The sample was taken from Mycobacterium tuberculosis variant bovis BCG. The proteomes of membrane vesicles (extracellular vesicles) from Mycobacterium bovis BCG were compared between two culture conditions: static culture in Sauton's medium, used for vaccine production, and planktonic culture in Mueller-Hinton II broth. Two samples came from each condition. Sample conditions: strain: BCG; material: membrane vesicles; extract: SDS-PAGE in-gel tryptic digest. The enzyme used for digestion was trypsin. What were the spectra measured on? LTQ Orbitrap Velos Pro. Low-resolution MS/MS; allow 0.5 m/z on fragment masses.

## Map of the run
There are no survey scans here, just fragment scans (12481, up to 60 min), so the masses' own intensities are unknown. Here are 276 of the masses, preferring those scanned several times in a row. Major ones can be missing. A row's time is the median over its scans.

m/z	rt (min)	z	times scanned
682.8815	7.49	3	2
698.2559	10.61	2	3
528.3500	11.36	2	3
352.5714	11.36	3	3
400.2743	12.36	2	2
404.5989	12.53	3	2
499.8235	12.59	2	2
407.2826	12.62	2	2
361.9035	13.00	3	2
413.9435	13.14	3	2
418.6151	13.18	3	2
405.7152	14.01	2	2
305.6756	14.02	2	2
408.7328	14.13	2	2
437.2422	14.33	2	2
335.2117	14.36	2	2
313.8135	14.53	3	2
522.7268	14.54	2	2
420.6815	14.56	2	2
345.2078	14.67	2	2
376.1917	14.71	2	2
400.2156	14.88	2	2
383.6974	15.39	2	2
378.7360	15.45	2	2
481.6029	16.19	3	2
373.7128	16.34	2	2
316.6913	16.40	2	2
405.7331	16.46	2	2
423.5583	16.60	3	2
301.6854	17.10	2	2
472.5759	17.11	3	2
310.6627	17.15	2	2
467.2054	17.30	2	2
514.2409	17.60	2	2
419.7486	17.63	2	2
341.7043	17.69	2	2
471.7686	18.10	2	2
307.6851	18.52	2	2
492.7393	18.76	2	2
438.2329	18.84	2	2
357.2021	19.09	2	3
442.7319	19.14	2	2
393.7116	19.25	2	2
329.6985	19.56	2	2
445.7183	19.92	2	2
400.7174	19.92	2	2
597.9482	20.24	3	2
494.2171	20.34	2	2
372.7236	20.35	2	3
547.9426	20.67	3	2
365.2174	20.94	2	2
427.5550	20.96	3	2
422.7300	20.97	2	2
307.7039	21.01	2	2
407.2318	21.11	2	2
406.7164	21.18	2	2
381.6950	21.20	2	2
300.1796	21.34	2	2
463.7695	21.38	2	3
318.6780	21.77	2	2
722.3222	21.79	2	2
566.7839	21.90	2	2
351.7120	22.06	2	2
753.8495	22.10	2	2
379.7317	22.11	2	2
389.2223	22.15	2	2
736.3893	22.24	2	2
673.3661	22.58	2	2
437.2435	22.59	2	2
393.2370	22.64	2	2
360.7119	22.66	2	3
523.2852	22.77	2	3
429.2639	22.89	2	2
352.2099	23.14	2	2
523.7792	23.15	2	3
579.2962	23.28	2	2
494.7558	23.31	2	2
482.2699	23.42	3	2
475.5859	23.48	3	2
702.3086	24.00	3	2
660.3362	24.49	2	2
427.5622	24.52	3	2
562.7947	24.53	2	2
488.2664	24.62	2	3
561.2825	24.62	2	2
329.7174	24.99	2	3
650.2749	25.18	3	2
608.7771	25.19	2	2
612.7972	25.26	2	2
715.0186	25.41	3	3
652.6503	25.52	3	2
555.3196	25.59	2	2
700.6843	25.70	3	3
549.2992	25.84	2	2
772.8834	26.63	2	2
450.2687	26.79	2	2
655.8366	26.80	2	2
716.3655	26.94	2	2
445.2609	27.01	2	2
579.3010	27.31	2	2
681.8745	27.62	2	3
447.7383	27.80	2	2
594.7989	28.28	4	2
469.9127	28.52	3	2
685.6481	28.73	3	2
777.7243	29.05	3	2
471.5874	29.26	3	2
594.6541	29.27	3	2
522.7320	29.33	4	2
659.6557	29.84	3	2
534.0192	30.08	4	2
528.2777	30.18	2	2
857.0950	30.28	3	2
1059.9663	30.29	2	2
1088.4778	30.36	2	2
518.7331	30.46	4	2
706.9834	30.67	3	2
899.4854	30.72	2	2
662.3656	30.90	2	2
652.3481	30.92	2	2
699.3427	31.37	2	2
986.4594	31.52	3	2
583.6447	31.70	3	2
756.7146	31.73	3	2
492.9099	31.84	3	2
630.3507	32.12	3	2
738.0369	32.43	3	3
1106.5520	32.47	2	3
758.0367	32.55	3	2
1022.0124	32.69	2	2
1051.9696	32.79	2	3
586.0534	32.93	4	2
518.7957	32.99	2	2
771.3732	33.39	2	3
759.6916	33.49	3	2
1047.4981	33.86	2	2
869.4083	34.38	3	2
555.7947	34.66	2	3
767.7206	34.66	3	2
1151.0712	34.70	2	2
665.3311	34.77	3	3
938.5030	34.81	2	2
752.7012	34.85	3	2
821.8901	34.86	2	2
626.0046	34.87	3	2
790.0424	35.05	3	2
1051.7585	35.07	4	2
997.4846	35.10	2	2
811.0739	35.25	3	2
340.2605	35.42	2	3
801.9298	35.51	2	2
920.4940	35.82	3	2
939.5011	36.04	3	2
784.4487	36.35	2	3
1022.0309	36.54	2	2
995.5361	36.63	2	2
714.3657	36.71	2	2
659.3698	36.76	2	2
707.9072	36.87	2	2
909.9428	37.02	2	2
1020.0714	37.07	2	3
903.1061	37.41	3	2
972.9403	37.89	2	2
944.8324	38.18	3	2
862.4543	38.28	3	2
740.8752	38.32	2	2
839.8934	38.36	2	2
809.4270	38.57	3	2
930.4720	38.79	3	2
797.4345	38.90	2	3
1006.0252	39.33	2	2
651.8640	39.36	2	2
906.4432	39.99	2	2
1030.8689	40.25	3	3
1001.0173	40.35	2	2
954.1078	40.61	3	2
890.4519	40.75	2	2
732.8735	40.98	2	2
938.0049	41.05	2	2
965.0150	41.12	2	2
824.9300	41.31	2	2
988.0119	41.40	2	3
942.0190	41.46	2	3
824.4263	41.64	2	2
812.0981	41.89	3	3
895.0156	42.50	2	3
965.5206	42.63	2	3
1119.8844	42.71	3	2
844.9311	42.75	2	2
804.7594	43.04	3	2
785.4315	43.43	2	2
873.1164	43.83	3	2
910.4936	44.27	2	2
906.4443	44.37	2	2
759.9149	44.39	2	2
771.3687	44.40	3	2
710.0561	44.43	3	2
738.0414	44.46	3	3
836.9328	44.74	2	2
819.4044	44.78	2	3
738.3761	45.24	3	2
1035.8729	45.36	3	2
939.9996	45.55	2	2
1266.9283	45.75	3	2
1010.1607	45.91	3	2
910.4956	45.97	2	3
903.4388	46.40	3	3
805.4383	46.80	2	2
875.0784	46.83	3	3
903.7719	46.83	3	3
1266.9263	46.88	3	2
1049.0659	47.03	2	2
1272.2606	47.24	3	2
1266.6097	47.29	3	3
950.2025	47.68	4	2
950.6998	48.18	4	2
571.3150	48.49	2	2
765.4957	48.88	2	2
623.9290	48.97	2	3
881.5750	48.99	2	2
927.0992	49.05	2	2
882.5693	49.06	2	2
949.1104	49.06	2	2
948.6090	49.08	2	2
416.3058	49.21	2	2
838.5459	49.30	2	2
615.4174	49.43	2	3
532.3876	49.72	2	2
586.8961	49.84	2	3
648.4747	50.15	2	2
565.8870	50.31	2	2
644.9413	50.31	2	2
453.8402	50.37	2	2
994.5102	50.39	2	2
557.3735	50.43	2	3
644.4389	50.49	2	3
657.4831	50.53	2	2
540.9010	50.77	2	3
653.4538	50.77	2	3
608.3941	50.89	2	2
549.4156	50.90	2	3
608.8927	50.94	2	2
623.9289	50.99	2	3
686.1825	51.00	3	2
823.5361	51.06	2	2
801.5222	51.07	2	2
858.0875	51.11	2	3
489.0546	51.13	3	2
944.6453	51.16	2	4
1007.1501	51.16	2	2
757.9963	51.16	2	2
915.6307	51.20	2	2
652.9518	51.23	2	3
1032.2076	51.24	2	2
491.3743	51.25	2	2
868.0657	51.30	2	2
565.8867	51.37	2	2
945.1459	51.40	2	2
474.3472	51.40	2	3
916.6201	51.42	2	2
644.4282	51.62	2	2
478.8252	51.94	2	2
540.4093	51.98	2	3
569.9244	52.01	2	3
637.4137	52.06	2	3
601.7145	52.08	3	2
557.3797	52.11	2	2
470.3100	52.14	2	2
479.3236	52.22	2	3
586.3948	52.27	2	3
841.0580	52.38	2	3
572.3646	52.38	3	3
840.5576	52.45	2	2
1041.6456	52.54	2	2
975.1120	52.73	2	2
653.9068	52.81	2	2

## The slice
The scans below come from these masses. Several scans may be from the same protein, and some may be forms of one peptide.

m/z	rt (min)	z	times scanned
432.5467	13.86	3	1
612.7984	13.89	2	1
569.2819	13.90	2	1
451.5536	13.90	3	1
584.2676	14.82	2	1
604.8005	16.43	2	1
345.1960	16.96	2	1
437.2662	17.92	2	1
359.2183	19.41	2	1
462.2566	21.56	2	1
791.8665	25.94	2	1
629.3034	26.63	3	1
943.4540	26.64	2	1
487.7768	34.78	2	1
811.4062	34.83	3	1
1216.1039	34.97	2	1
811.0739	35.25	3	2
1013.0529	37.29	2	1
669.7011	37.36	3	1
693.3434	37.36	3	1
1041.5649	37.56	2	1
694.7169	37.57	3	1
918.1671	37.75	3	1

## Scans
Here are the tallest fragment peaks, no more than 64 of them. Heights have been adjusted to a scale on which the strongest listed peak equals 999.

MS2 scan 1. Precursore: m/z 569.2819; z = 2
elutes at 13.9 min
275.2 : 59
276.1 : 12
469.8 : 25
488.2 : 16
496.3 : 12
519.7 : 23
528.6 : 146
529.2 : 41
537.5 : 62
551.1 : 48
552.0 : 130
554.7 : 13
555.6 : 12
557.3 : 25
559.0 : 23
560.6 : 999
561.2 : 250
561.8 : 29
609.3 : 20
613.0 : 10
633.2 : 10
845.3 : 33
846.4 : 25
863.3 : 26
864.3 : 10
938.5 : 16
Suggested sequence: QATGM(+15.99)ATADKK
Reliability: 0.99
Protein: Trehalose monomycolate exporter MmpL3 (mmpL3, P9WJV5)
What each peak is: y2 (275.2), y9^2 (469.8), p-18^2 (560.6), p-17^2 (561.2), b9-18 (845.3), b9 (863.3), b9 13C (864.3)

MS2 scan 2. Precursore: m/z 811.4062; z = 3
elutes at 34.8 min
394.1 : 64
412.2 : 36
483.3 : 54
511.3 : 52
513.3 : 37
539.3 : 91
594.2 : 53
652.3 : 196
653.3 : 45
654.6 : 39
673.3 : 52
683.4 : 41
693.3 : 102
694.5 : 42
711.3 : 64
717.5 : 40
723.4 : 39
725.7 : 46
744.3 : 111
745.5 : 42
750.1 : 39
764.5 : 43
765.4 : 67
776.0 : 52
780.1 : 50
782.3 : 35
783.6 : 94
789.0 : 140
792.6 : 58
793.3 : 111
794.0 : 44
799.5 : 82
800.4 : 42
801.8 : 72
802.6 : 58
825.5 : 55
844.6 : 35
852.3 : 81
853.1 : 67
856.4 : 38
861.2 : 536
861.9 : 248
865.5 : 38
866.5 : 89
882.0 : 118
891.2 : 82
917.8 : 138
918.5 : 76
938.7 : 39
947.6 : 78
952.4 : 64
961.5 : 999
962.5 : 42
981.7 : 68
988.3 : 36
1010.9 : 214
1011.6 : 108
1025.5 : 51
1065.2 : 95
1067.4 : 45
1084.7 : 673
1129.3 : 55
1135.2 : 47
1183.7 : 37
Suggested sequence: YTFVSIPLKGDDDDTILN(+0.98)NYK
Reliability: 0.50
Runners-up: YTFVSIPLKGDDDDTILNN(+0.98)YK (0.45)
Protein: Trehalose monomycolate exporter MmpL3 (mmpL3, P9WJV5)
What each peak is, taking the likeliest candidate: b3-18 (394.1), b3 (412.2), b4 (511.3), y4 (539.3), y5 (652.3), y5 13C (653.3), b6-18 (693.3), b6 (711.3), y6 (765.4), y15^2 (861.2), y7 (866.5), b16-18^2 (882.0), b16^2 (891.2), y16^2 (917.8), b17^2 (947.6), y17^2 (961.5), y18^2 (1010.9), y19^2 (1084.7)

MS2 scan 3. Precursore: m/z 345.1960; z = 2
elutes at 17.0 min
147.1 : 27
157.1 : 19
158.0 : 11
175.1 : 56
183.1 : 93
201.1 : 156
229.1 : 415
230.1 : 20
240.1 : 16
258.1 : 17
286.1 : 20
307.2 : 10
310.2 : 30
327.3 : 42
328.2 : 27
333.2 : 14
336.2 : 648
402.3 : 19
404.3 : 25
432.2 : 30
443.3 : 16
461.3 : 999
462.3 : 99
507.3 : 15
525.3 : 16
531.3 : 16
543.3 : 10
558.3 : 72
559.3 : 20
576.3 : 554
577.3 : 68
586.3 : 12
Suggested sequence: LDGGTVK
Reliability: 0.75
Runners-up: none of these (0.25)
Protein: Trehalose monomycolate exporter MmpL3 (mmpL3, P9WJV5), if the peptide is right
What each peak is: y1 (147.1), a2 (201.1), b2 (229.1), p-18^2 (336.2), y4 (404.3), y5 (461.3), y5 13C (462.3), y6-18 (558.3), y6 (576.3), y6 13C (577.3)

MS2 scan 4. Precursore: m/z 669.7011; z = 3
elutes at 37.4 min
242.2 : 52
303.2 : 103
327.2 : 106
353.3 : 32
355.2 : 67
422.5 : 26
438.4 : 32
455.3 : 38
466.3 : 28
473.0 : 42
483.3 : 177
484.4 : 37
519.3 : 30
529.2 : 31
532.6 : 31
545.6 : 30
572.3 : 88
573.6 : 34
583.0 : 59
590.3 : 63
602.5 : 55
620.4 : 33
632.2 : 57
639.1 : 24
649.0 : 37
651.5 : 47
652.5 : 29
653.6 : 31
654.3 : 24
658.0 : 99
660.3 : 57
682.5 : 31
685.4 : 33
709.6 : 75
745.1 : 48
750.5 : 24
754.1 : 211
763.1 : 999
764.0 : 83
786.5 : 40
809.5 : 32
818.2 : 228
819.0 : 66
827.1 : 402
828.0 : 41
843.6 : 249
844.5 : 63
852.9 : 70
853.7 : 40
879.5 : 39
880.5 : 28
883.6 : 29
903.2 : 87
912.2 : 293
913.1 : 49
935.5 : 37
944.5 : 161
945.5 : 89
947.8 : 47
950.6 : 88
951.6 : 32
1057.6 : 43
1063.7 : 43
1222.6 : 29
Suggested sequence: LAGLQPVAEALTGT(-18.01)IATDQR
Reliability: 0.70
Runners-up: LAGLQPVAEALTGTIAT(-18.01)DQR (0.05); none of these (0.25)
Protein: Trehalose monomycolate exporter MmpL3 (mmpL3, P9WJV5), if the peptide is right
What each peak is, taking the likeliest candidate: b3 (242.2), y2 (303.2), a4 (327.2), b4 (355.2), a5 (455.3), b5-17 (466.3), b5 (483.3), b5 13C (484.4), y4 (519.3), y10^2 (529.2), y5-18 (572.3), b12^2 (583.0), y5 (590.3), y6-18 (685.4), b15^2 (709.6), b16^2 (745.1), b8 (750.5), y15-18^2 (754.1), y15^2 (763.1), y16-18^2 (818.2), y16^2 (827.1), y8 (843.6), y8 13C (844.5), b9 (879.5), b9 13C (880.5), y17^2 (883.6), y18-18^2 (903.2), y18^2 (912.2), y9 (944.5), y9 13C (945.5), b10 (950.6), b10 13C (951.6), y10 (1057.6), b11 (1063.7)

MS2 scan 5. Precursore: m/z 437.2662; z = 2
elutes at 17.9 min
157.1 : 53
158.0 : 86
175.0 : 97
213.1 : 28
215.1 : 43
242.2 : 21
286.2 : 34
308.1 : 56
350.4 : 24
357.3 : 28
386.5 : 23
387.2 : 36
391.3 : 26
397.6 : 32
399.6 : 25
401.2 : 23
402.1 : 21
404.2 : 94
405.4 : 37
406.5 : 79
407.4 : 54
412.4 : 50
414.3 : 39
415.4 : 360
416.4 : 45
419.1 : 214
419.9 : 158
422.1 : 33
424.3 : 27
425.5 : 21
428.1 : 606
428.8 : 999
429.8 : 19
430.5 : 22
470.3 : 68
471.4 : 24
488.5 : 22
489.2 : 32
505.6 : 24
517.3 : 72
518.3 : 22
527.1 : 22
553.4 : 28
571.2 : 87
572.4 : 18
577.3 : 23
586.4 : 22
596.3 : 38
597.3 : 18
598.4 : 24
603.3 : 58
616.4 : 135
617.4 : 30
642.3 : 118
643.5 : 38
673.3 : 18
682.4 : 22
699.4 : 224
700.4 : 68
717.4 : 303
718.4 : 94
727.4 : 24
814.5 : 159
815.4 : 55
Suggested sequence: RTVITAGR
Reliability: 0.99
Protein: Trehalose monomycolate exporter MmpL3 (mmpL3, P9WJV5)
What each peak is: y1-18 (157.1), y1-17 (158.0), y1 (175.0), y2-17 (215.1), b3 (357.3), y4-17 (387.2), y4 (404.2), p-18^2 (428.1), b4 (470.3), b4 13C (471.4), y5 (517.3), y5 13C (518.3), b5-18 (553.4), b5 (571.2), b5 13C (572.4), y6-18 (598.4), y6 (616.4), y6 13C (617.4), b6 (642.3), b6 13C (643.5), b7-17 (682.4), b7 (699.4), y7 (717.4), y7 13C (718.4)

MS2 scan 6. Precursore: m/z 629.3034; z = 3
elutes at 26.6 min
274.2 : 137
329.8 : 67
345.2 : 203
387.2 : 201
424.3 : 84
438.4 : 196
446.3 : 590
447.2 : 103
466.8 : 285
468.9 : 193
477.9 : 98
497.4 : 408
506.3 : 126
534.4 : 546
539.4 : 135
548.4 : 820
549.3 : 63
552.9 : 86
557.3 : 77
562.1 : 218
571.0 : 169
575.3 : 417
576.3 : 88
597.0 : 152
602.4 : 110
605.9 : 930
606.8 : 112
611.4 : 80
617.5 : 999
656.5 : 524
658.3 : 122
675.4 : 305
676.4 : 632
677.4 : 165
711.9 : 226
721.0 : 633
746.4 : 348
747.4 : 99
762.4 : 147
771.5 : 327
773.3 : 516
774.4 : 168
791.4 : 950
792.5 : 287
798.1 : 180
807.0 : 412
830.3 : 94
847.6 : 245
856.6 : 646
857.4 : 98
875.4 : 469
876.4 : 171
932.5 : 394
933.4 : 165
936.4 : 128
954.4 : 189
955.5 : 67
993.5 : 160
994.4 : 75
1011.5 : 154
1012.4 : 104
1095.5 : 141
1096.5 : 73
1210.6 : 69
Suggested sequence: FREEIAEGYDTETAVR
Reliability: 0.99
Protein: Trehalose monomycolate exporter MmpL3 (mmpL3, P9WJV5)
What each peak is: y2 (274.2), y3 (345.2), b7^2 (438.4), y4 (446.3), y4 13C (447.2), b8^2 (466.8), y8-18^2 (468.9), y8^2 (477.9), y9^2 (506.3), b9-18^2 (539.4), b9^2 (548.4), y5-18 (557.3), y10^2 (571.0), y5 (575.3), y5 13C (576.3), b10^2 (605.9), b11^2 (656.5), b5-17 or y6-18 (658.3), b5 (675.4), y6 (676.4), y6 13C (677.4), b12-18^2 (711.9), b12^2 (721.0), b6 (746.4), b6 13C (747.4), b13-18^2 (762.4), b13^2 (771.5), y7 (791.4), y7 13C (792.5), b14-18^2 (798.1), b14^2 (807.0), b15-18^2 (847.6), b15^2 (856.6), b7 (875.4), b7 13C (876.4), b8 (932.5), b8 13C (933.4), y8-18 (936.4), y8 (954.4), y8 13C (955.5), y9-18 (993.5), y9 (1011.5), y9 13C (1012.4), b9 (1095.5), b9 13C (1096.5), b10 (1210.6)

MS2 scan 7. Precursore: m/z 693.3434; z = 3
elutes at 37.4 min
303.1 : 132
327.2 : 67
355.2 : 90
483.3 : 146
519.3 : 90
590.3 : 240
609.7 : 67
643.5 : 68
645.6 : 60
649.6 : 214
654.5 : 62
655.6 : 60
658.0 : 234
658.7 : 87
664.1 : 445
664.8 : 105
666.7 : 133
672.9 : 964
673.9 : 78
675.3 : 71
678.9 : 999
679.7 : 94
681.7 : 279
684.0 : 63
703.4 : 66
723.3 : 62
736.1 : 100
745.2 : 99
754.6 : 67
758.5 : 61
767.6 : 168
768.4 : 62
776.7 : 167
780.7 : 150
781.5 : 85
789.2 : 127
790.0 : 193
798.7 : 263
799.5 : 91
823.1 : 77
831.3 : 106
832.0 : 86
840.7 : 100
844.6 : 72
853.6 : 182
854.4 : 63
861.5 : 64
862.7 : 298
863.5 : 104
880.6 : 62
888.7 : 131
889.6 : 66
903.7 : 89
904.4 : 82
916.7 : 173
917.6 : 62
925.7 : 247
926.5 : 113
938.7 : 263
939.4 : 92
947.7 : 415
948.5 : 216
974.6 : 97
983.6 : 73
Suggested sequence: LAGLQPVAEALTGTIATDQR, carrying an iron(III) ion in place of three protons (+52.911 Da) at an undetermined site
Reliability: 0.90
Protein: Trehalose monomycolate exporter MmpL3 (mmpL3, P9WJV5)
What each peak is: y2 (303.1), a4 (327.2), b4 (355.2), b5 (483.3), y4 (519.3), y5 (590.3), y12^2 (664.8), y6 (703.4), b15^2 (745.2), b16^2 (780.7), y15^2 (798.7), b17^2 (831.3), y8 (861.5), y16^2 (862.7), b18^2 (888.7), y18^2 (947.7)

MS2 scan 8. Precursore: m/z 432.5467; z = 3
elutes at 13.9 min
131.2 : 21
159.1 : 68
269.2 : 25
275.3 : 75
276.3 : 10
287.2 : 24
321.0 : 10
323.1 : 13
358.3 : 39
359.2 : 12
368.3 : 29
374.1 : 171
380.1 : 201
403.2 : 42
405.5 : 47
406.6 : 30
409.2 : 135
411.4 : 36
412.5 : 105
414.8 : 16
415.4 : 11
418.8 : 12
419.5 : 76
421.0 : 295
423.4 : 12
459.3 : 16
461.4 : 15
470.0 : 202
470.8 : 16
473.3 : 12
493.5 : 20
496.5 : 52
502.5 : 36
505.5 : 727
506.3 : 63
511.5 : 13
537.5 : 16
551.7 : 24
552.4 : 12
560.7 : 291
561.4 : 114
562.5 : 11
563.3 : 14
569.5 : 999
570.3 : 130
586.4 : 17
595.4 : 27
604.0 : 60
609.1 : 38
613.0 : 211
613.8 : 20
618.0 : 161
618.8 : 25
Suggested sequence: ASQATGM(+15.99)ATADKK
Reliability: 0.99
Protein: Trehalose monomycolate exporter MmpL3 (mmpL3, P9WJV5)
What each peak is: a2 (131.2), b2 (159.1), b3-18 (269.2), y2 (275.3), b3 (287.2), b4 (358.3), b4 13C (359.2), y11^3 (380.1), y12^3 or b9-18^2 (409.2), y8^2 (419.5), y9^2 (470.0), y10^2 (505.5), y11^2 (569.5), y12^2 (613.0)

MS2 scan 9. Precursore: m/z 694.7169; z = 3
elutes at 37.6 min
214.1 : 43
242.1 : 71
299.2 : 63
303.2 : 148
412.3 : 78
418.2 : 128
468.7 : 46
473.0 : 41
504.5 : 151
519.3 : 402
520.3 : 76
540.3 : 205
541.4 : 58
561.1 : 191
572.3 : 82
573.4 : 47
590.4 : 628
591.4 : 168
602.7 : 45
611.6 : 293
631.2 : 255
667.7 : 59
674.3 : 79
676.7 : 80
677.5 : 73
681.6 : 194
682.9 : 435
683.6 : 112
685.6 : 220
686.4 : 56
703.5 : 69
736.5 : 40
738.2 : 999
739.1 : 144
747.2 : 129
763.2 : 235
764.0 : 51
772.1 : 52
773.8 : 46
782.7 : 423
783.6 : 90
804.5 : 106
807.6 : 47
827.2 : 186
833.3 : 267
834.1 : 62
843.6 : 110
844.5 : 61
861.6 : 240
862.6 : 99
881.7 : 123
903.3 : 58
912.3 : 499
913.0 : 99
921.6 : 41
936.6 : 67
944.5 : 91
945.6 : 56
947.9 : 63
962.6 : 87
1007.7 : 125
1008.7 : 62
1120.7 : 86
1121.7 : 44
Against scan 7, this peptide measures about 4.12 Da heavier. Recurring here: scan 7's y2, y4, y5, y6 and y8. Shifted by that mass, divided by the ion's charge: scan 7's b15^2 to 747.2, b16^2 to 782.7, b17^2 to 833.3.
Suggested sequence: (+57.02)-LAGLQPVAEALTGTIATDQR
Reliability: 0.65
Runners-up: none of these (0.35)
Protein: Trehalose monomycolate exporter MmpL3 (mmpL3, P9WJV5), if the peptide is right
What each peak is: a2 (214.1), b2 (242.1), b3 (299.2), y2 (303.2), b4 (412.3), y3 (418.2), b10^2 (504.5), y4 (519.3), y4 13C (520.3), b5 (540.3), b5 13C (541.4), b11^2 (561.1), y5-18 (572.3), y5 (590.4), y5 13C (591.4), b12^2 (611.6), b14-18^2 (681.6), y6 (703.5), b7 (736.5), b15-18^2 (738.2), b15^2 (747.2), y15-18^2 (763.2), y15^2 (772.1), b16^2 (782.7), y7 (804.5), b8 (807.6), y16-18^2 (827.2), b17^2 (833.3), y8-18 (843.6), y8 (861.6), y8 13C (862.6), b18-18^2 (881.7), y18-18^2 (912.3), b9 (936.6), y9-18 (944.5), y9-18 13C (945.6), y9 (962.6), b10 (1007.7), b10 13C (1008.7), b11 (1120.7), b11 13C (1121.7)

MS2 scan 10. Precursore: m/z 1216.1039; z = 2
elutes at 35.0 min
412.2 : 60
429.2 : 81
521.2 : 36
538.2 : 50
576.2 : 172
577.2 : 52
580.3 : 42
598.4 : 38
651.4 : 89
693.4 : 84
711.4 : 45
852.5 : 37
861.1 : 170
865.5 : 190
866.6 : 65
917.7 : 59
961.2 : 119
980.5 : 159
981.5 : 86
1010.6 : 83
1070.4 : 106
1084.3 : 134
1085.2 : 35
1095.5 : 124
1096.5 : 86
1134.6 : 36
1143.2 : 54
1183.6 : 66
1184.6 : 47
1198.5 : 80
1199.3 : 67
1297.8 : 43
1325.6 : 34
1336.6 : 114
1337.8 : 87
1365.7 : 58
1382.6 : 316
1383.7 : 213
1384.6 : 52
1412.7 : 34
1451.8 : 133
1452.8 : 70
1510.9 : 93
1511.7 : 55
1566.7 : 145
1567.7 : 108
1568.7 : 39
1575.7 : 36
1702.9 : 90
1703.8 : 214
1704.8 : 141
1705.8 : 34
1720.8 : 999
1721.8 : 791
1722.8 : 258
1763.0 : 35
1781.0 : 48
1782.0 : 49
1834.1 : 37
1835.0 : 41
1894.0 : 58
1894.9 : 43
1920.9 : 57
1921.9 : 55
Suggested sequence: YTFVSIPLKGDDDDTILNNYK
Reliability: 0.99
Protein: Trehalose monomycolate exporter MmpL3 (mmpL3, P9WJV5)
What each peak is: b3 (412.2), y4-17 (521.2), y4 (538.2), b5-18 (580.3), b5 (598.4), y5 (651.4), b6-18 (693.4), b6 (711.4), y15^2 (861.1), y7 (865.5), y7 13C (866.6), y16^2 (917.7), y17^2 (961.2), y8 (980.5), y8 13C (981.5), y18^2 (1010.6), y19^2 (1084.3), y9 (1095.5), y9 13C (1096.5), y11 (1325.6), b12 (1336.6), b12 13C (1337.8), y12-17 (1365.7), y12 (1382.6), y12 13C (1383.7), b13 (1451.8), b13 13C (1452.8), y13 (1510.9), y13 13C (1511.7), b14 (1566.7), b14 13C (1567.7), y15-18 (1702.9), y15-17 (1703.8), y15-17 13C (1704.8), y15 (1720.8), y15 13C (1721.8), b16-18 (1763.0), b16 (1781.0), b16 13C (1782.0), b17 (1894.0), b17 13C (1894.9), y17 (1920.9), y17 13C (1921.9)

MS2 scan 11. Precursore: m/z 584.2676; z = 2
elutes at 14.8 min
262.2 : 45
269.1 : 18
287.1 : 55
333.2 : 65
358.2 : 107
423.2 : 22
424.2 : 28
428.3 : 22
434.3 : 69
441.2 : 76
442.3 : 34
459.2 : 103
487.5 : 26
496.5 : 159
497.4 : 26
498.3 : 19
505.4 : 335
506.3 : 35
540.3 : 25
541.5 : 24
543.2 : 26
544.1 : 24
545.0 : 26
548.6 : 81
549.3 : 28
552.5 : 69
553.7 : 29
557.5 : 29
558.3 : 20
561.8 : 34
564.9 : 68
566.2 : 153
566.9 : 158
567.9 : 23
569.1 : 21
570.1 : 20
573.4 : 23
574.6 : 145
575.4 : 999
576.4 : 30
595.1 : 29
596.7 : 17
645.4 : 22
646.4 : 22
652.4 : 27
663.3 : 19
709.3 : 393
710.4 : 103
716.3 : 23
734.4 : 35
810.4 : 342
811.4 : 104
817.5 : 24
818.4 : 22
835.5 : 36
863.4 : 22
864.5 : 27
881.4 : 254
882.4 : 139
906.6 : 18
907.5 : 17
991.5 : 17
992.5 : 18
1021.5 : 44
Suggested sequence: ASQATGM(+15.99)ATADK
Reliability: 0.99
Protein: Trehalose monomycolate exporter MmpL3 (mmpL3, P9WJV5)
What each peak is: y2 (262.2), b3-18 (269.1), y3 (333.2), b4 (358.2), y4 (434.3), b5 (459.2), y10-18^2 (496.5), y5 or y10^2 (505.4), y11^2 (548.6), p-18^2 (575.4), y6 (652.4), b7 (663.3), y7 (709.3), y7 13C (710.4), b8-18 (716.3), b8 (734.4), y8 (810.4), y8 13C (811.4), b9 (835.5), y9-18 (863.4), y9-17 (864.5), y9 (881.4), y9 13C (882.4), y10-18 (991.5), b11 (1021.5)

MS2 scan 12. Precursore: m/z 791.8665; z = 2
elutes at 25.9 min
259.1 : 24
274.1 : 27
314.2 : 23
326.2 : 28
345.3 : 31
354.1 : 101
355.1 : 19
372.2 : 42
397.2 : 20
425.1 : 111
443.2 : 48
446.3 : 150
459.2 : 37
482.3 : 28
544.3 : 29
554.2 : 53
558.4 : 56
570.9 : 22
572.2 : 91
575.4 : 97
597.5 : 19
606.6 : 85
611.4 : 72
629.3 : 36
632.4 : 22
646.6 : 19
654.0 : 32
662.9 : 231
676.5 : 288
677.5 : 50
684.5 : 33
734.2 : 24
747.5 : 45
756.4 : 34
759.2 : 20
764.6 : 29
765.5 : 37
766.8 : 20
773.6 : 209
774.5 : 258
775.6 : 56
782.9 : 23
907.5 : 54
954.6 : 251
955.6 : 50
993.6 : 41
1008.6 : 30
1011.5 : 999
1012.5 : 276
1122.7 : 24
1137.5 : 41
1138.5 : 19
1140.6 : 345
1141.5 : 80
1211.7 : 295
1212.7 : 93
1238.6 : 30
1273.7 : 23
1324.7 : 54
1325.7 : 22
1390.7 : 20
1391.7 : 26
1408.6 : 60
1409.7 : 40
Compared with scan 6, the neutral mass is about 303.17 Da lighter. Recurring here: that scan's y2, y3, y4, y5, y6, y8, y9 and y10^2. Moved by the same mass: scan 6's b5 to 372.2 (b3 here), b6 to 443.2 (b4 here), b7 to 572.2 (b5 here), b8 to 629.3 (b6 here), b10 to 907.5 (b8 here).
Suggested sequence: EEIAEGYDTETAVR
Reliability: 0.99
Protein: Trehalose monomycolate exporter MmpL3 (mmpL3, P9WJV5)
What each peak is: b2 (259.1), y2 (274.1), y3 (345.3), b3-18 (354.1), b3-18 13C (355.1), b3 (372.2), b4-18 (425.1), b4 (443.2), y4 (446.3), a5 (544.3), b5-18 (554.2), y5-17 (558.4), y10^2 (570.9), b5 (572.2), y5 (575.4), y11^2 (606.6), b6-18 (611.4), b6 (629.3), y12^2 (662.9), y6 (676.5), y6 13C (677.5), y7-17 or b7-18 (774.5), p-18^2 (782.9), b8 (907.5), y8 (954.6), y8 13C (955.6), y9-18 (993.6), b9 (1008.6), y9 (1011.5), y9 13C (1012.5), b10 (1137.5), b10 13C (1138.5), y10 (1140.6), y10 13C (1141.5), y11 (1211.7), y11 13C (1212.7), b11 (1238.6), y12 (1324.7), y12 13C (1325.7), b13-18 (1390.7), b13 (1408.6), b13 13C (1409.7)

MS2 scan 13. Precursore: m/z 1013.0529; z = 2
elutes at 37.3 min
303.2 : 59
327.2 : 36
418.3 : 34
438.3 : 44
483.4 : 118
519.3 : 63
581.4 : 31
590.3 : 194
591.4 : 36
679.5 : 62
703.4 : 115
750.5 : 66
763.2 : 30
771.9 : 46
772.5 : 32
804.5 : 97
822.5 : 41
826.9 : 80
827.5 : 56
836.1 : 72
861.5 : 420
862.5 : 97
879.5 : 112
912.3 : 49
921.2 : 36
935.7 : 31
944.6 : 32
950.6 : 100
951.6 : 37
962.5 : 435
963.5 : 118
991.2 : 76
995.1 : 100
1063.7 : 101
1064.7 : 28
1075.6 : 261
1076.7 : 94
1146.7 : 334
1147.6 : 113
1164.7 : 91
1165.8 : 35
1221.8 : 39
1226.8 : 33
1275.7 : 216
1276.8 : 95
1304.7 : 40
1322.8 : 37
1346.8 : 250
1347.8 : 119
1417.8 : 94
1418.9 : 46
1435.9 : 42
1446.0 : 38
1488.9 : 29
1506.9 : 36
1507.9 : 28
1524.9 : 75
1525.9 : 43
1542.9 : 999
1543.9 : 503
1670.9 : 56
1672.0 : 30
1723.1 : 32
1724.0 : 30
Relative to scan 7, this peptide measures about 52.92 Da lighter. Shared peaks include that scan's b5, y2, y4, y5, y6 and y8. Moved by the same mass, divided by the ion's charge: that scan's y15^2 to 771.9, y16^2 to 836.1, y18^2 to 921.2.
Suggested sequence: LAGLQPVAEALTGTIATDQR
Reliability: 0.99
Protein: Trehalose monomycolate exporter MmpL3 (mmpL3, P9WJV5)
What each peak is: y2 (303.2), a4 (327.2), y3 (418.3), b5 (483.4), y4 (519.3), y5 (590.3), y5 13C (591.4), b7 (679.5), y6 (703.4), b8 (750.5), y15^2 (771.9), y7 (804.5), y16^2 (836.1), y8 (861.5), b9 (879.5), y18^2 (921.2), y9-18 (944.6), b10 (950.6), b10 13C (951.6), y9 (962.5), y9 13C (963.5), b11 (1063.7), b11 13C (1064.7), y10 (1075.6), y10 13C (1076.7), y11 (1146.7), y11 13C (1147.6), b12 (1164.7), b12 13C (1165.8), b13 (1221.8), y12 (1275.7), y12 13C (1276.8), b14-18 (1304.7), b14 (1322.8), y13 (1346.8), y13 13C (1347.8), b15-18 (1417.8), b15 (1435.9), y14 (1446.0), b16-18 (1488.9), b16 (1506.9), b16 13C (1507.9), y15-18 (1524.9), y15 (1542.9), y15 13C (1543.9), y16 (1670.9), y16 13C (1672.0), b18 (1723.1), b18 13C (1724.0)

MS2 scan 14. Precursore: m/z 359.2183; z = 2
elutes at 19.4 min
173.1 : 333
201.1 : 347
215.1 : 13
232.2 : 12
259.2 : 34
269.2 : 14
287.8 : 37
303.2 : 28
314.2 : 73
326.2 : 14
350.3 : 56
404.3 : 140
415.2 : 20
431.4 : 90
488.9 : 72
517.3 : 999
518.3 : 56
Against scan 5, the neutral mass is about 156.10 Da lighter. Shared peaks include that scan's y4 and y5. Shifted by that mass: that scan's b3 to 201.1 (b2 here), b4 to 314.2 (b3 here), b5 to 415.2 (b4 here).
Suggested sequence: TVITAGR
Reliability: 0.99
Protein: Trehalose monomycolate exporter MmpL3 (mmpL3, P9WJV5)
What each peak is: a2 (173.1), b2 (201.1), y2 (232.2), y5^2 (259.2), y3 (303.2), b3 (314.2), p-18^2 (350.3), y4 (404.3), b4 (415.2), y5 (517.3), y5 13C (518.3)

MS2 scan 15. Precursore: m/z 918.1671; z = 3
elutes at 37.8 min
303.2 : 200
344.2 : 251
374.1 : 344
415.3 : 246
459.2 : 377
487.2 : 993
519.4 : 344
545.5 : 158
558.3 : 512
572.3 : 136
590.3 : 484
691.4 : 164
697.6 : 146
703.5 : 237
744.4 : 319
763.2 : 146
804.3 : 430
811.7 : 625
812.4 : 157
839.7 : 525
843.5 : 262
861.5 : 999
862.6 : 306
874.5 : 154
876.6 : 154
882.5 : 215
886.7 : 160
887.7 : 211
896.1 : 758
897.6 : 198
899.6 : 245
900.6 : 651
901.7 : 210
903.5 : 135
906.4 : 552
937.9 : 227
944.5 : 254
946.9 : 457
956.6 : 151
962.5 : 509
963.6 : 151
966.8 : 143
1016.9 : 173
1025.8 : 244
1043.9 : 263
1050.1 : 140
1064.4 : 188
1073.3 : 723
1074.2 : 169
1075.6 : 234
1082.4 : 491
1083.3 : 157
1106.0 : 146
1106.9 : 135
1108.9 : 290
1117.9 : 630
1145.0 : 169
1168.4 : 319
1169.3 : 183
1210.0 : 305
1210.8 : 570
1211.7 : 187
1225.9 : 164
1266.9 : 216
Suggested sequence: (+57.02)-LDGGTVKLAGLQPVAEALTGTIATDQR
Reliability: 0.30
Runners-up: LDGGTVK(+57.02)LAGLQPVAEALTGTIATDQR (0.30); LD(+57.02)GGTVKLAGLQPVAEALTGTIATDQR (0.05); none of these (0.35)
Protein: Trehalose monomycolate exporter MmpL3 (mmpL3, P9WJV5), if the peptide is right
What each peak is, taking the likeliest candidate: y2 (303.2), y4 (519.4), y5-18 or a6 (572.3), y5 (590.3), y6 (703.5), y7 or b16^2 (804.3), b17^2 (839.7), y8-18 (843.5), y8 (861.5), y8 13C (862.6), b18^2 (896.1), y9-18 (944.5), b19^2 (946.9), y19^2 (956.6), y9 (962.5), y9 13C (963.6), b21^2 (1025.8), b22-18^2 (1073.3), y10 (1075.6), b22^2 (1082.4), b23-18^2 (1108.9), b23^2 (1117.9), b24^2 (1168.4), b12 (1210.8), b12 13C (1211.7), b25^2 (1225.9)

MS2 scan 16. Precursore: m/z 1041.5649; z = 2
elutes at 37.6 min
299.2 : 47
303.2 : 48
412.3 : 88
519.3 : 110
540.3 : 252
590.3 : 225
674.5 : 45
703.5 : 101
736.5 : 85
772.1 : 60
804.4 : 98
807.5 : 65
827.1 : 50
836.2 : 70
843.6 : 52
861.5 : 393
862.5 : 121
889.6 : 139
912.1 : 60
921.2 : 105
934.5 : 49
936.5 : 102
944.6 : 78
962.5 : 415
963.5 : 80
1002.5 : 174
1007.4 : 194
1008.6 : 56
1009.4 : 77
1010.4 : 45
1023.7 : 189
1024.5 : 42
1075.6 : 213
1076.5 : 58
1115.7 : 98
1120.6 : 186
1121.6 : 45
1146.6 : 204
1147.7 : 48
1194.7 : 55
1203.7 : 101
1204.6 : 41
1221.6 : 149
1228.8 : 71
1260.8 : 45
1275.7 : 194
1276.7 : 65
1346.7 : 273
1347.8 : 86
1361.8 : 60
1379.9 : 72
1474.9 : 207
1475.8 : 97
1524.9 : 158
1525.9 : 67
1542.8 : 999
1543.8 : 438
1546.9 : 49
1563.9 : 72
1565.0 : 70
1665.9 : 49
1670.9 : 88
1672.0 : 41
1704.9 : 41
Compared with scan 13, the neutral mass is about 57.02 Da heavier. Shared peaks include that scan's y11, y12, y13, y15, y15^2, y16, y16^2 and y18^2. Moved by the same mass: scan 13's b5 to 540.3, b7 to 736.5, b8 to 807.5, b9 to 936.5, b10 to 1007.4.
Suggested sequence: (+57.02)-LAGLQPVAEALTGTIATDQR
Reliability: 0.70
Runners-up: none of these (0.30)
Protein: Trehalose monomycolate exporter MmpL3 (mmpL3, P9WJV5), if the peptide is right
What each peak is: b3 (299.2), y2 (303.2), b4 (412.3), y4 (519.3), b5 (540.3), y5 (590.3), y6 (703.5), b7 (736.5), y15^2 (772.1), y7 (804.4), b8 (807.5), y16-18^2 (827.1), y16^2 (836.2), y8-18 (843.6), y8 (861.5), y8 13C (862.5), y18-18^2 (912.1), y18^2 (921.2), b9 (936.5), y9-18 (944.6), y9 (962.5), y9 13C (963.5), b10 (1007.4), b10 13C (1008.6), y10 (1075.6), y10 13C (1076.5), b11 (1120.6), b11 13C (1121.6), y11 (1146.6), y11 13C (1147.7), b12-18 (1203.7), b12 (1221.6), b13-18 (1260.8), y12 (1275.7), y12 13C (1276.7), y13 (1346.7), y13 13C (1347.8), b14-18 (1361.8), b14 (1379.9), b15-18 (1474.9), y15 (1542.8), y15 13C (1543.8), b16-17 (1546.9), b16 (1563.9), b16 13C (1565.0), y16 (1670.9), y16 13C (1672.0)

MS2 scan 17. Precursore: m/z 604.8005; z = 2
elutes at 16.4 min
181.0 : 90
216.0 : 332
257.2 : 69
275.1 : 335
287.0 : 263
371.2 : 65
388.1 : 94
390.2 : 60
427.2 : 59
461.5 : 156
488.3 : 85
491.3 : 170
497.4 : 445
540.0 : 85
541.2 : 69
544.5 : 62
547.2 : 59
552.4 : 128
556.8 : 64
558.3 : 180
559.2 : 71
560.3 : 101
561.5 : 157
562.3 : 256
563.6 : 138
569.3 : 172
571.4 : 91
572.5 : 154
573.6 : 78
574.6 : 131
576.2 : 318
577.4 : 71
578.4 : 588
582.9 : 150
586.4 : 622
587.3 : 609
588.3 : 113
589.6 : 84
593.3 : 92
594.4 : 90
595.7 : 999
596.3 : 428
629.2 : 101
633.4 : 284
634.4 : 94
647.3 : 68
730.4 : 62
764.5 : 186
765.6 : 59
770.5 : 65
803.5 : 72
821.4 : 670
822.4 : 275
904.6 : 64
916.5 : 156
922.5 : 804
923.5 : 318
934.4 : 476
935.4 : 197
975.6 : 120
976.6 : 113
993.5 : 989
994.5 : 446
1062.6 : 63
Suggested sequence: SQATGMATADKK
Reliability: 0.99
Protein: Trehalose monomycolate exporter MmpL3 (mmpL3, P9WJV5)
What each peak is: b2 (216.0), y2-18 (257.2), y2 (275.1), b3 (287.0), b4-17 (371.2), b4 (388.1), y3 (390.2), b5-18 (427.2), y10^2 (497.4), y11-18^2 (552.4), b6-18 (558.3), y11^2 (561.5), y5 (562.3), b6 (576.2), p-18^2 (595.7), b7-18 (629.2), y6 (633.4), y6 13C (634.4), b7 (647.3), b8-18 (730.4), y7 (764.5), y7 13C (765.6), y8-18 (803.5), y8 (821.4), y8 13C (822.4), y9 (922.5), y9 13C (923.5), b10 (934.4), b10 13C (935.4), y10 (993.5), y10 13C (994.5), b11 (1062.6)

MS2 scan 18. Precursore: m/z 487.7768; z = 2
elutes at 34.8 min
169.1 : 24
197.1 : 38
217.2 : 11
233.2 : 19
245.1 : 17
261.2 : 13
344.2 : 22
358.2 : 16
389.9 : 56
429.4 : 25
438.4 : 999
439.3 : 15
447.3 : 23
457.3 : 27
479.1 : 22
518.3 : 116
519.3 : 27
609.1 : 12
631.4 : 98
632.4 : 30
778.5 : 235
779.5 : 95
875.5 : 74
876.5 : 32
Suggested sequence: VPFLANWK
Reliability: 0.99
Protein: Trehalose monomycolate exporter MmpL3 (mmpL3, P9WJV5)
What each peak is: a2 (169.1), b2 (197.1), b3 (344.2), y6^2 (389.9), y7^2 (438.4), y3 (447.3), b4 (457.3), y4 (518.3), y4 13C (519.3), y5 (631.4), y5 13C (632.4), y6 (778.5), y6 13C (779.5), y7 (875.5), y7 13C (876.5)

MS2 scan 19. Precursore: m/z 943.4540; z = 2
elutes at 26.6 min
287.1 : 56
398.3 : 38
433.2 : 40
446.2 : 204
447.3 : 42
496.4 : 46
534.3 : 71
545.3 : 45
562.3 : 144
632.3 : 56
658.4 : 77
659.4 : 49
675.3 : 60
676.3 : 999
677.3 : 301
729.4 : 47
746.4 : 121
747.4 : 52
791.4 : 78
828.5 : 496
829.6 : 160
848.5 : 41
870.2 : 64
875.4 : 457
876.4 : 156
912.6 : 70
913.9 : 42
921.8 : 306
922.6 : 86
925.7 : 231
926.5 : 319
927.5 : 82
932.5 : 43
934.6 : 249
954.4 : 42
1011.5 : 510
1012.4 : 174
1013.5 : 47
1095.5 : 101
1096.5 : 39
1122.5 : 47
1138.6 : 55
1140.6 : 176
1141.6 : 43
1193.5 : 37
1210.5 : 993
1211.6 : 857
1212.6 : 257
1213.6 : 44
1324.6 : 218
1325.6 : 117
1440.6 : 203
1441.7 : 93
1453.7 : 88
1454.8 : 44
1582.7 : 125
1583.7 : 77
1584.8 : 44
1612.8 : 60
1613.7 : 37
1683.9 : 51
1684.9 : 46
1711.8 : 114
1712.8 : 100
The same neutral mass as scan 6, at another charge and at about the same time. The peaks in common include that scan's b8, b9, b10, y4, y6, y7, y8 and y9.
Suggested sequence: FREEIAEGYDTETAVR
Reliability: 0.99
Protein: Trehalose monomycolate exporter MmpL3 (mmpL3, P9WJV5)
What each peak is: b2-17 (287.1), b3 (433.2), y4 (446.2), y4 13C (447.3), a4 (534.3), b4-17 (545.3), b4 (562.3), b5 (675.3), y6 (676.3), y6 13C (677.3), b6-17 (729.4), b6 (746.4), b6 13C (747.4), y7 (791.4), b7 (875.4), b7 13C (876.4), b8 (932.5), p-18^2 (934.6), y8 (954.4), y9 (1011.5), y9 13C (1012.4), b9 (1095.5), b9 13C (1096.5), y10-18 (1122.5), y10 (1140.6), y10 13C (1141.6), b10 (1210.5), y11 (1211.6), y11 13C (1212.6), y12 (1324.6), y12 13C (1325.6), b12 (1440.6), b12 13C (1441.7), y13 (1453.7), y13 13C (1454.8), y14 (1582.7), y14 13C (1583.7), b14 (1612.8), b14 13C (1613.7), b15 (1711.8), b15 13C (1712.8)

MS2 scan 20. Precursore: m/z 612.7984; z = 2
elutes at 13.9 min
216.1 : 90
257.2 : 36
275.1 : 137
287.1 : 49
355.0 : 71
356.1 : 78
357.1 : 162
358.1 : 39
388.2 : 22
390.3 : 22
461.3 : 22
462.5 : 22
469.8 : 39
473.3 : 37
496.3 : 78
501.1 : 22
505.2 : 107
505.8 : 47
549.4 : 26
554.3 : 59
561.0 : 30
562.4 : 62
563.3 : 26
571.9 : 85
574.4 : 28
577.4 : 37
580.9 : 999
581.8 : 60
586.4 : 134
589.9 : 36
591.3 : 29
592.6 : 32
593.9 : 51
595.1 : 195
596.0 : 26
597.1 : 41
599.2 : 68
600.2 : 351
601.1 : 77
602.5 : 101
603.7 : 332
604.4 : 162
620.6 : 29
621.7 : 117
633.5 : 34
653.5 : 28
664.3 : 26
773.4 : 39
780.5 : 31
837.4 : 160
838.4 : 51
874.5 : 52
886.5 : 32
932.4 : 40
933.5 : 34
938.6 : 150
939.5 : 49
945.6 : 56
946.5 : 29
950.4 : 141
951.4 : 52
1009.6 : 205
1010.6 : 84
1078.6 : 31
Compared with scan 17, this peptide measures about 16.00 Da heavier. Shared peaks include that scan's b2, b3, b4, y2, y3, y5 and y6. Moved by the same mass: that scan's b10 to 950.4, b11 to 1078.6, y7 to 780.5, y8 to 837.4, y9 to 938.6.
Suggested sequence: SQATGM(+15.99)ATADKK
Reliability: 0.99
Protein: Trehalose monomycolate exporter MmpL3 (mmpL3, P9WJV5)
What each peak is: b2 (216.1), y2-18 (257.2), y2 (275.1), b3 (287.1), b4 (388.2), y3 (390.3), y4 (461.3), y10^2 (505.2), y5 (562.4), y5 13C (563.3), b6-18 (574.4), p-18^2 (603.7), y6 (633.5), y7 (780.5), y8 (837.4), y8 13C (838.4), b10-18 (932.4), y9 (938.6), y9 13C (939.5), b10 (950.4), b10 13C (951.4), y10 (1009.6), y10 13C (1010.6), b11 (1078.6)

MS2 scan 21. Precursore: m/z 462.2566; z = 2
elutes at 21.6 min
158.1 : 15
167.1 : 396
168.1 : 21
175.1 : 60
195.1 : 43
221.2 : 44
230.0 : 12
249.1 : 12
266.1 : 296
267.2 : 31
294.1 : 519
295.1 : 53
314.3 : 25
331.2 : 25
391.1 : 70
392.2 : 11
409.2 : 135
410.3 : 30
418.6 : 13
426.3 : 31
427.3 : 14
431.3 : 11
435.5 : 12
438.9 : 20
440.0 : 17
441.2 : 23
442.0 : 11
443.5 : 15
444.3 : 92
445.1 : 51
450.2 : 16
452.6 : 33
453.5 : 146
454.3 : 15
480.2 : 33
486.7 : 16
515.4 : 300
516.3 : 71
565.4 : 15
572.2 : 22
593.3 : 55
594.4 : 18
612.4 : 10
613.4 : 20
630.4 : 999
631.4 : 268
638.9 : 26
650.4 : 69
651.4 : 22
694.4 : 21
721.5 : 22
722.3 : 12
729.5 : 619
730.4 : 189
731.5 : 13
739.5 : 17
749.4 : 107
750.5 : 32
Suggested sequence: H(+57.02)VDALGVR
Reliability: 0.70
Runners-up: (+57.02)-HVDALGVR (0.20)
Protein: Trehalose monomycolate exporter MmpL3 (mmpL3, P9WJV5)
What each peak is, taking the likeliest candidate: a1 (167.1), y1 (175.1), a2 (266.1), b2 (294.1), y3-17 (314.3), y3 (331.2), b3-18 (391.1), b3-18 13C (392.2), b3 (409.2), b3 13C (410.3), y4-18 (426.3), y4 (444.3), p-18^2 (453.5), b4 (480.2), y5 (515.4), y5 13C (516.3), b5 (593.3), b5 13C (594.4), y6-17 (613.4), y6 (630.4), y6 13C (631.4), b6 (650.4), b6 13C (651.4), y7 (729.5), y7 13C (730.4), b7 (749.4), b7 13C (750.5)

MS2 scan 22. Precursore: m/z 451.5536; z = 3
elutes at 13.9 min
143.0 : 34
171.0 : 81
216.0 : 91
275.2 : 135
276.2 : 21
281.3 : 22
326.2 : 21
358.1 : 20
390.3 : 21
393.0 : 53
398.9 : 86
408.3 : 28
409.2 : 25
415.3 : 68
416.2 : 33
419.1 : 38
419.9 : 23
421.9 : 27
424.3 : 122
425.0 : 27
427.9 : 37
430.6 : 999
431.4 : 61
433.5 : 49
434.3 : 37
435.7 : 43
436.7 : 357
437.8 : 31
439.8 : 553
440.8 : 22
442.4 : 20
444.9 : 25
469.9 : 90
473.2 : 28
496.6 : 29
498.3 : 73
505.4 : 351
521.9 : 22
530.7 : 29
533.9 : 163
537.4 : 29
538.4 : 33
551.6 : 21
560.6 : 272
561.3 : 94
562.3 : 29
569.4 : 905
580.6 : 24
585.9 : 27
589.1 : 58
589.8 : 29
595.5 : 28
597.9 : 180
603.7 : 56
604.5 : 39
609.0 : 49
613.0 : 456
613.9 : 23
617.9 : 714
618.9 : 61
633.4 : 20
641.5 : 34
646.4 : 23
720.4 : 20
Relative to scan 8, the neutral mass is about 57.02 Da heavier. The peaks in common include that scan's y2, y9^2, y10^2, y11^2 and y12^2. Shifted by that mass: that scan's b2 to 216.0, b4 to 415.3.
Suggested sequence: (+57.02)-ASQATGM(+15.99)ATADKK
Reliability: 0.65
Runners-up: none of these (0.35)
Protein: Trehalose monomycolate exporter MmpL3 (mmpL3, P9WJV5), if the peptide is right
What each peak is: b2 (216.0), y2 (275.2), y3 (390.3), b4 (415.3), y9^2 (469.9), y10^2 (505.4), y11-18^2 or y11-17^2 (560.6), y11^2 (569.4), y12^2 (613.0), y6 (633.4), b7 (720.4)

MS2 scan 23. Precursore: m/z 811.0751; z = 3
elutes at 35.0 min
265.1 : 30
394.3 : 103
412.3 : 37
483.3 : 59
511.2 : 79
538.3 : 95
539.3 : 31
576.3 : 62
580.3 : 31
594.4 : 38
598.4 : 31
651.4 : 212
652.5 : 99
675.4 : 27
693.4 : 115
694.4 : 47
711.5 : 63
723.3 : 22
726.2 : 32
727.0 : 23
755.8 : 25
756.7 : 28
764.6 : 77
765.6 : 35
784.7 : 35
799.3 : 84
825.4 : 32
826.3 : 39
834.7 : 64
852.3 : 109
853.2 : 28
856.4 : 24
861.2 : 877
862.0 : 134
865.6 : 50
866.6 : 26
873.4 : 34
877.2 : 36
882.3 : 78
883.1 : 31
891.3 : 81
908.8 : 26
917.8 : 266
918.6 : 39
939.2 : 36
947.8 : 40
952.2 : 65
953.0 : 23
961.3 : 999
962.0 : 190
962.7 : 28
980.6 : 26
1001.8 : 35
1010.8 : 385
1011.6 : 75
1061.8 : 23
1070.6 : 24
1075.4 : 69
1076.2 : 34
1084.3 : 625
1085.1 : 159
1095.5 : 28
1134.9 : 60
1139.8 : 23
Same neutral mass as scan 10, at another charge and at about the same time. The peaks in common include scan 10's y7, y8, y9, y15^2, y16^2, y17^2, y18^2 and y19^2.
Suggested sequence: YTFVSIPLKGDDDDTILNNYK
Reliability: 0.99
Protein: Trehalose monomycolate exporter MmpL3 (mmpL3, P9WJV5)
What each peak is: b2 (265.1), b3-18 (394.3), b3 (412.3), b4 (511.2), y4 (538.3), y4 13C (539.3), b5-18 (580.3), b5 (598.4), y5 (651.4), y5 13C (652.5), b6-18 (693.4), b6-18 13C (694.4), b6 (711.5), y6 (764.6), y6 13C (765.6), b15^2 (834.7), y15-18^2 or y15-17^2 (852.3), y15^2 (861.2), y7 (865.6), y7 13C (866.6), b16^2 (891.3), y16^2 (917.8), y17^2 (961.3), y8 (980.6), y18^2 (1010.8), b19^2 (1061.8), y19^2 (1084.3), y9 (1095.5)

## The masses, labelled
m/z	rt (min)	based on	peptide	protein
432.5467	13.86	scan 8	ASQATGM(+15.99)ATADKK	mmpL3
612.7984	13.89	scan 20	SQATGM(+15.99)ATADKK	mmpL3
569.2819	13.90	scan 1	QATGM(+15.99)ATADKK	mmpL3
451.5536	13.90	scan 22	(+57.02)-ASQATGM(+15.99)ATADKK (uncertain)	mmpL3, if the peptide is right
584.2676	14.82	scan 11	ASQATGM(+15.99)ATADK	mmpL3
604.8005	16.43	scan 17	SQATGMATADKK	mmpL3
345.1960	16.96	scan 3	LDGGTVK (uncertain)	mmpL3, if the peptide is right
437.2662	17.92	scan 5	RTVITAGR	mmpL3
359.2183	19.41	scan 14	TVITAGR	mmpL3
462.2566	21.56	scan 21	H(+57.02)VDALGVR (site uncertain)	mmpL3
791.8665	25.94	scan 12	EEIAEGYDTETAVR	mmpL3
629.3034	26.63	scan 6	FREEIAEGYDTETAVR	mmpL3
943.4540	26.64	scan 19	FREEIAEGYDTETAVR	mmpL3
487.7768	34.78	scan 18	VPFLANWK	mmpL3
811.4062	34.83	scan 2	YTFVSIPLKGDDDDTILN(+0.98)NYK (site uncertain)	mmpL3
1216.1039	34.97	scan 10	YTFVSIPLKGDDDDTILNNYK	mmpL3
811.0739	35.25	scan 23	YTFVSIPLKGDDDDTILNNYK	mmpL3
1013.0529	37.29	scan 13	LAGLQPVAEALTGTIATDQR	mmpL3
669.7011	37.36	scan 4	LAGLQPVAEALTGT(-18.01)IATDQR (uncertain)	mmpL3, if the peptide is right
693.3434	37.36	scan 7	LAGLQPVAEALTGTIATDQR and an iron(III) ion in place of three protons (+52.911 Da), position not fixed by the fragments	mmpL3
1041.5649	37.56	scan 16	(+57.02)-LAGLQPVAEALTGTIATDQR (uncertain)	mmpL3, if the peptide is right
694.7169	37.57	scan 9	(+57.02)-LAGLQPVAEALTGTIATDQR (uncertain)	mmpL3, if the peptide is right
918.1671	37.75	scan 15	(+57.02)-LDGGTVKLAGLQPVAEALTGTIATDQR (only a guess)	mmpL3, if the peptide is right

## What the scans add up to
- Scans 1, 2, 5, 6, 7, 8, 10, 11, 12, 13, 14, 17, 18, 19, 20, 21 and 23: 12 peptides of Trehalose monomycolate exporter MmpL3 (mmpL3, P9WJV5). These scans cover residues 114-147, 163-182, 260-283, 339-346 and 351-358 of its 944 residues. Scans 3, 4, 9, 15, 16 and 22 may belong here too.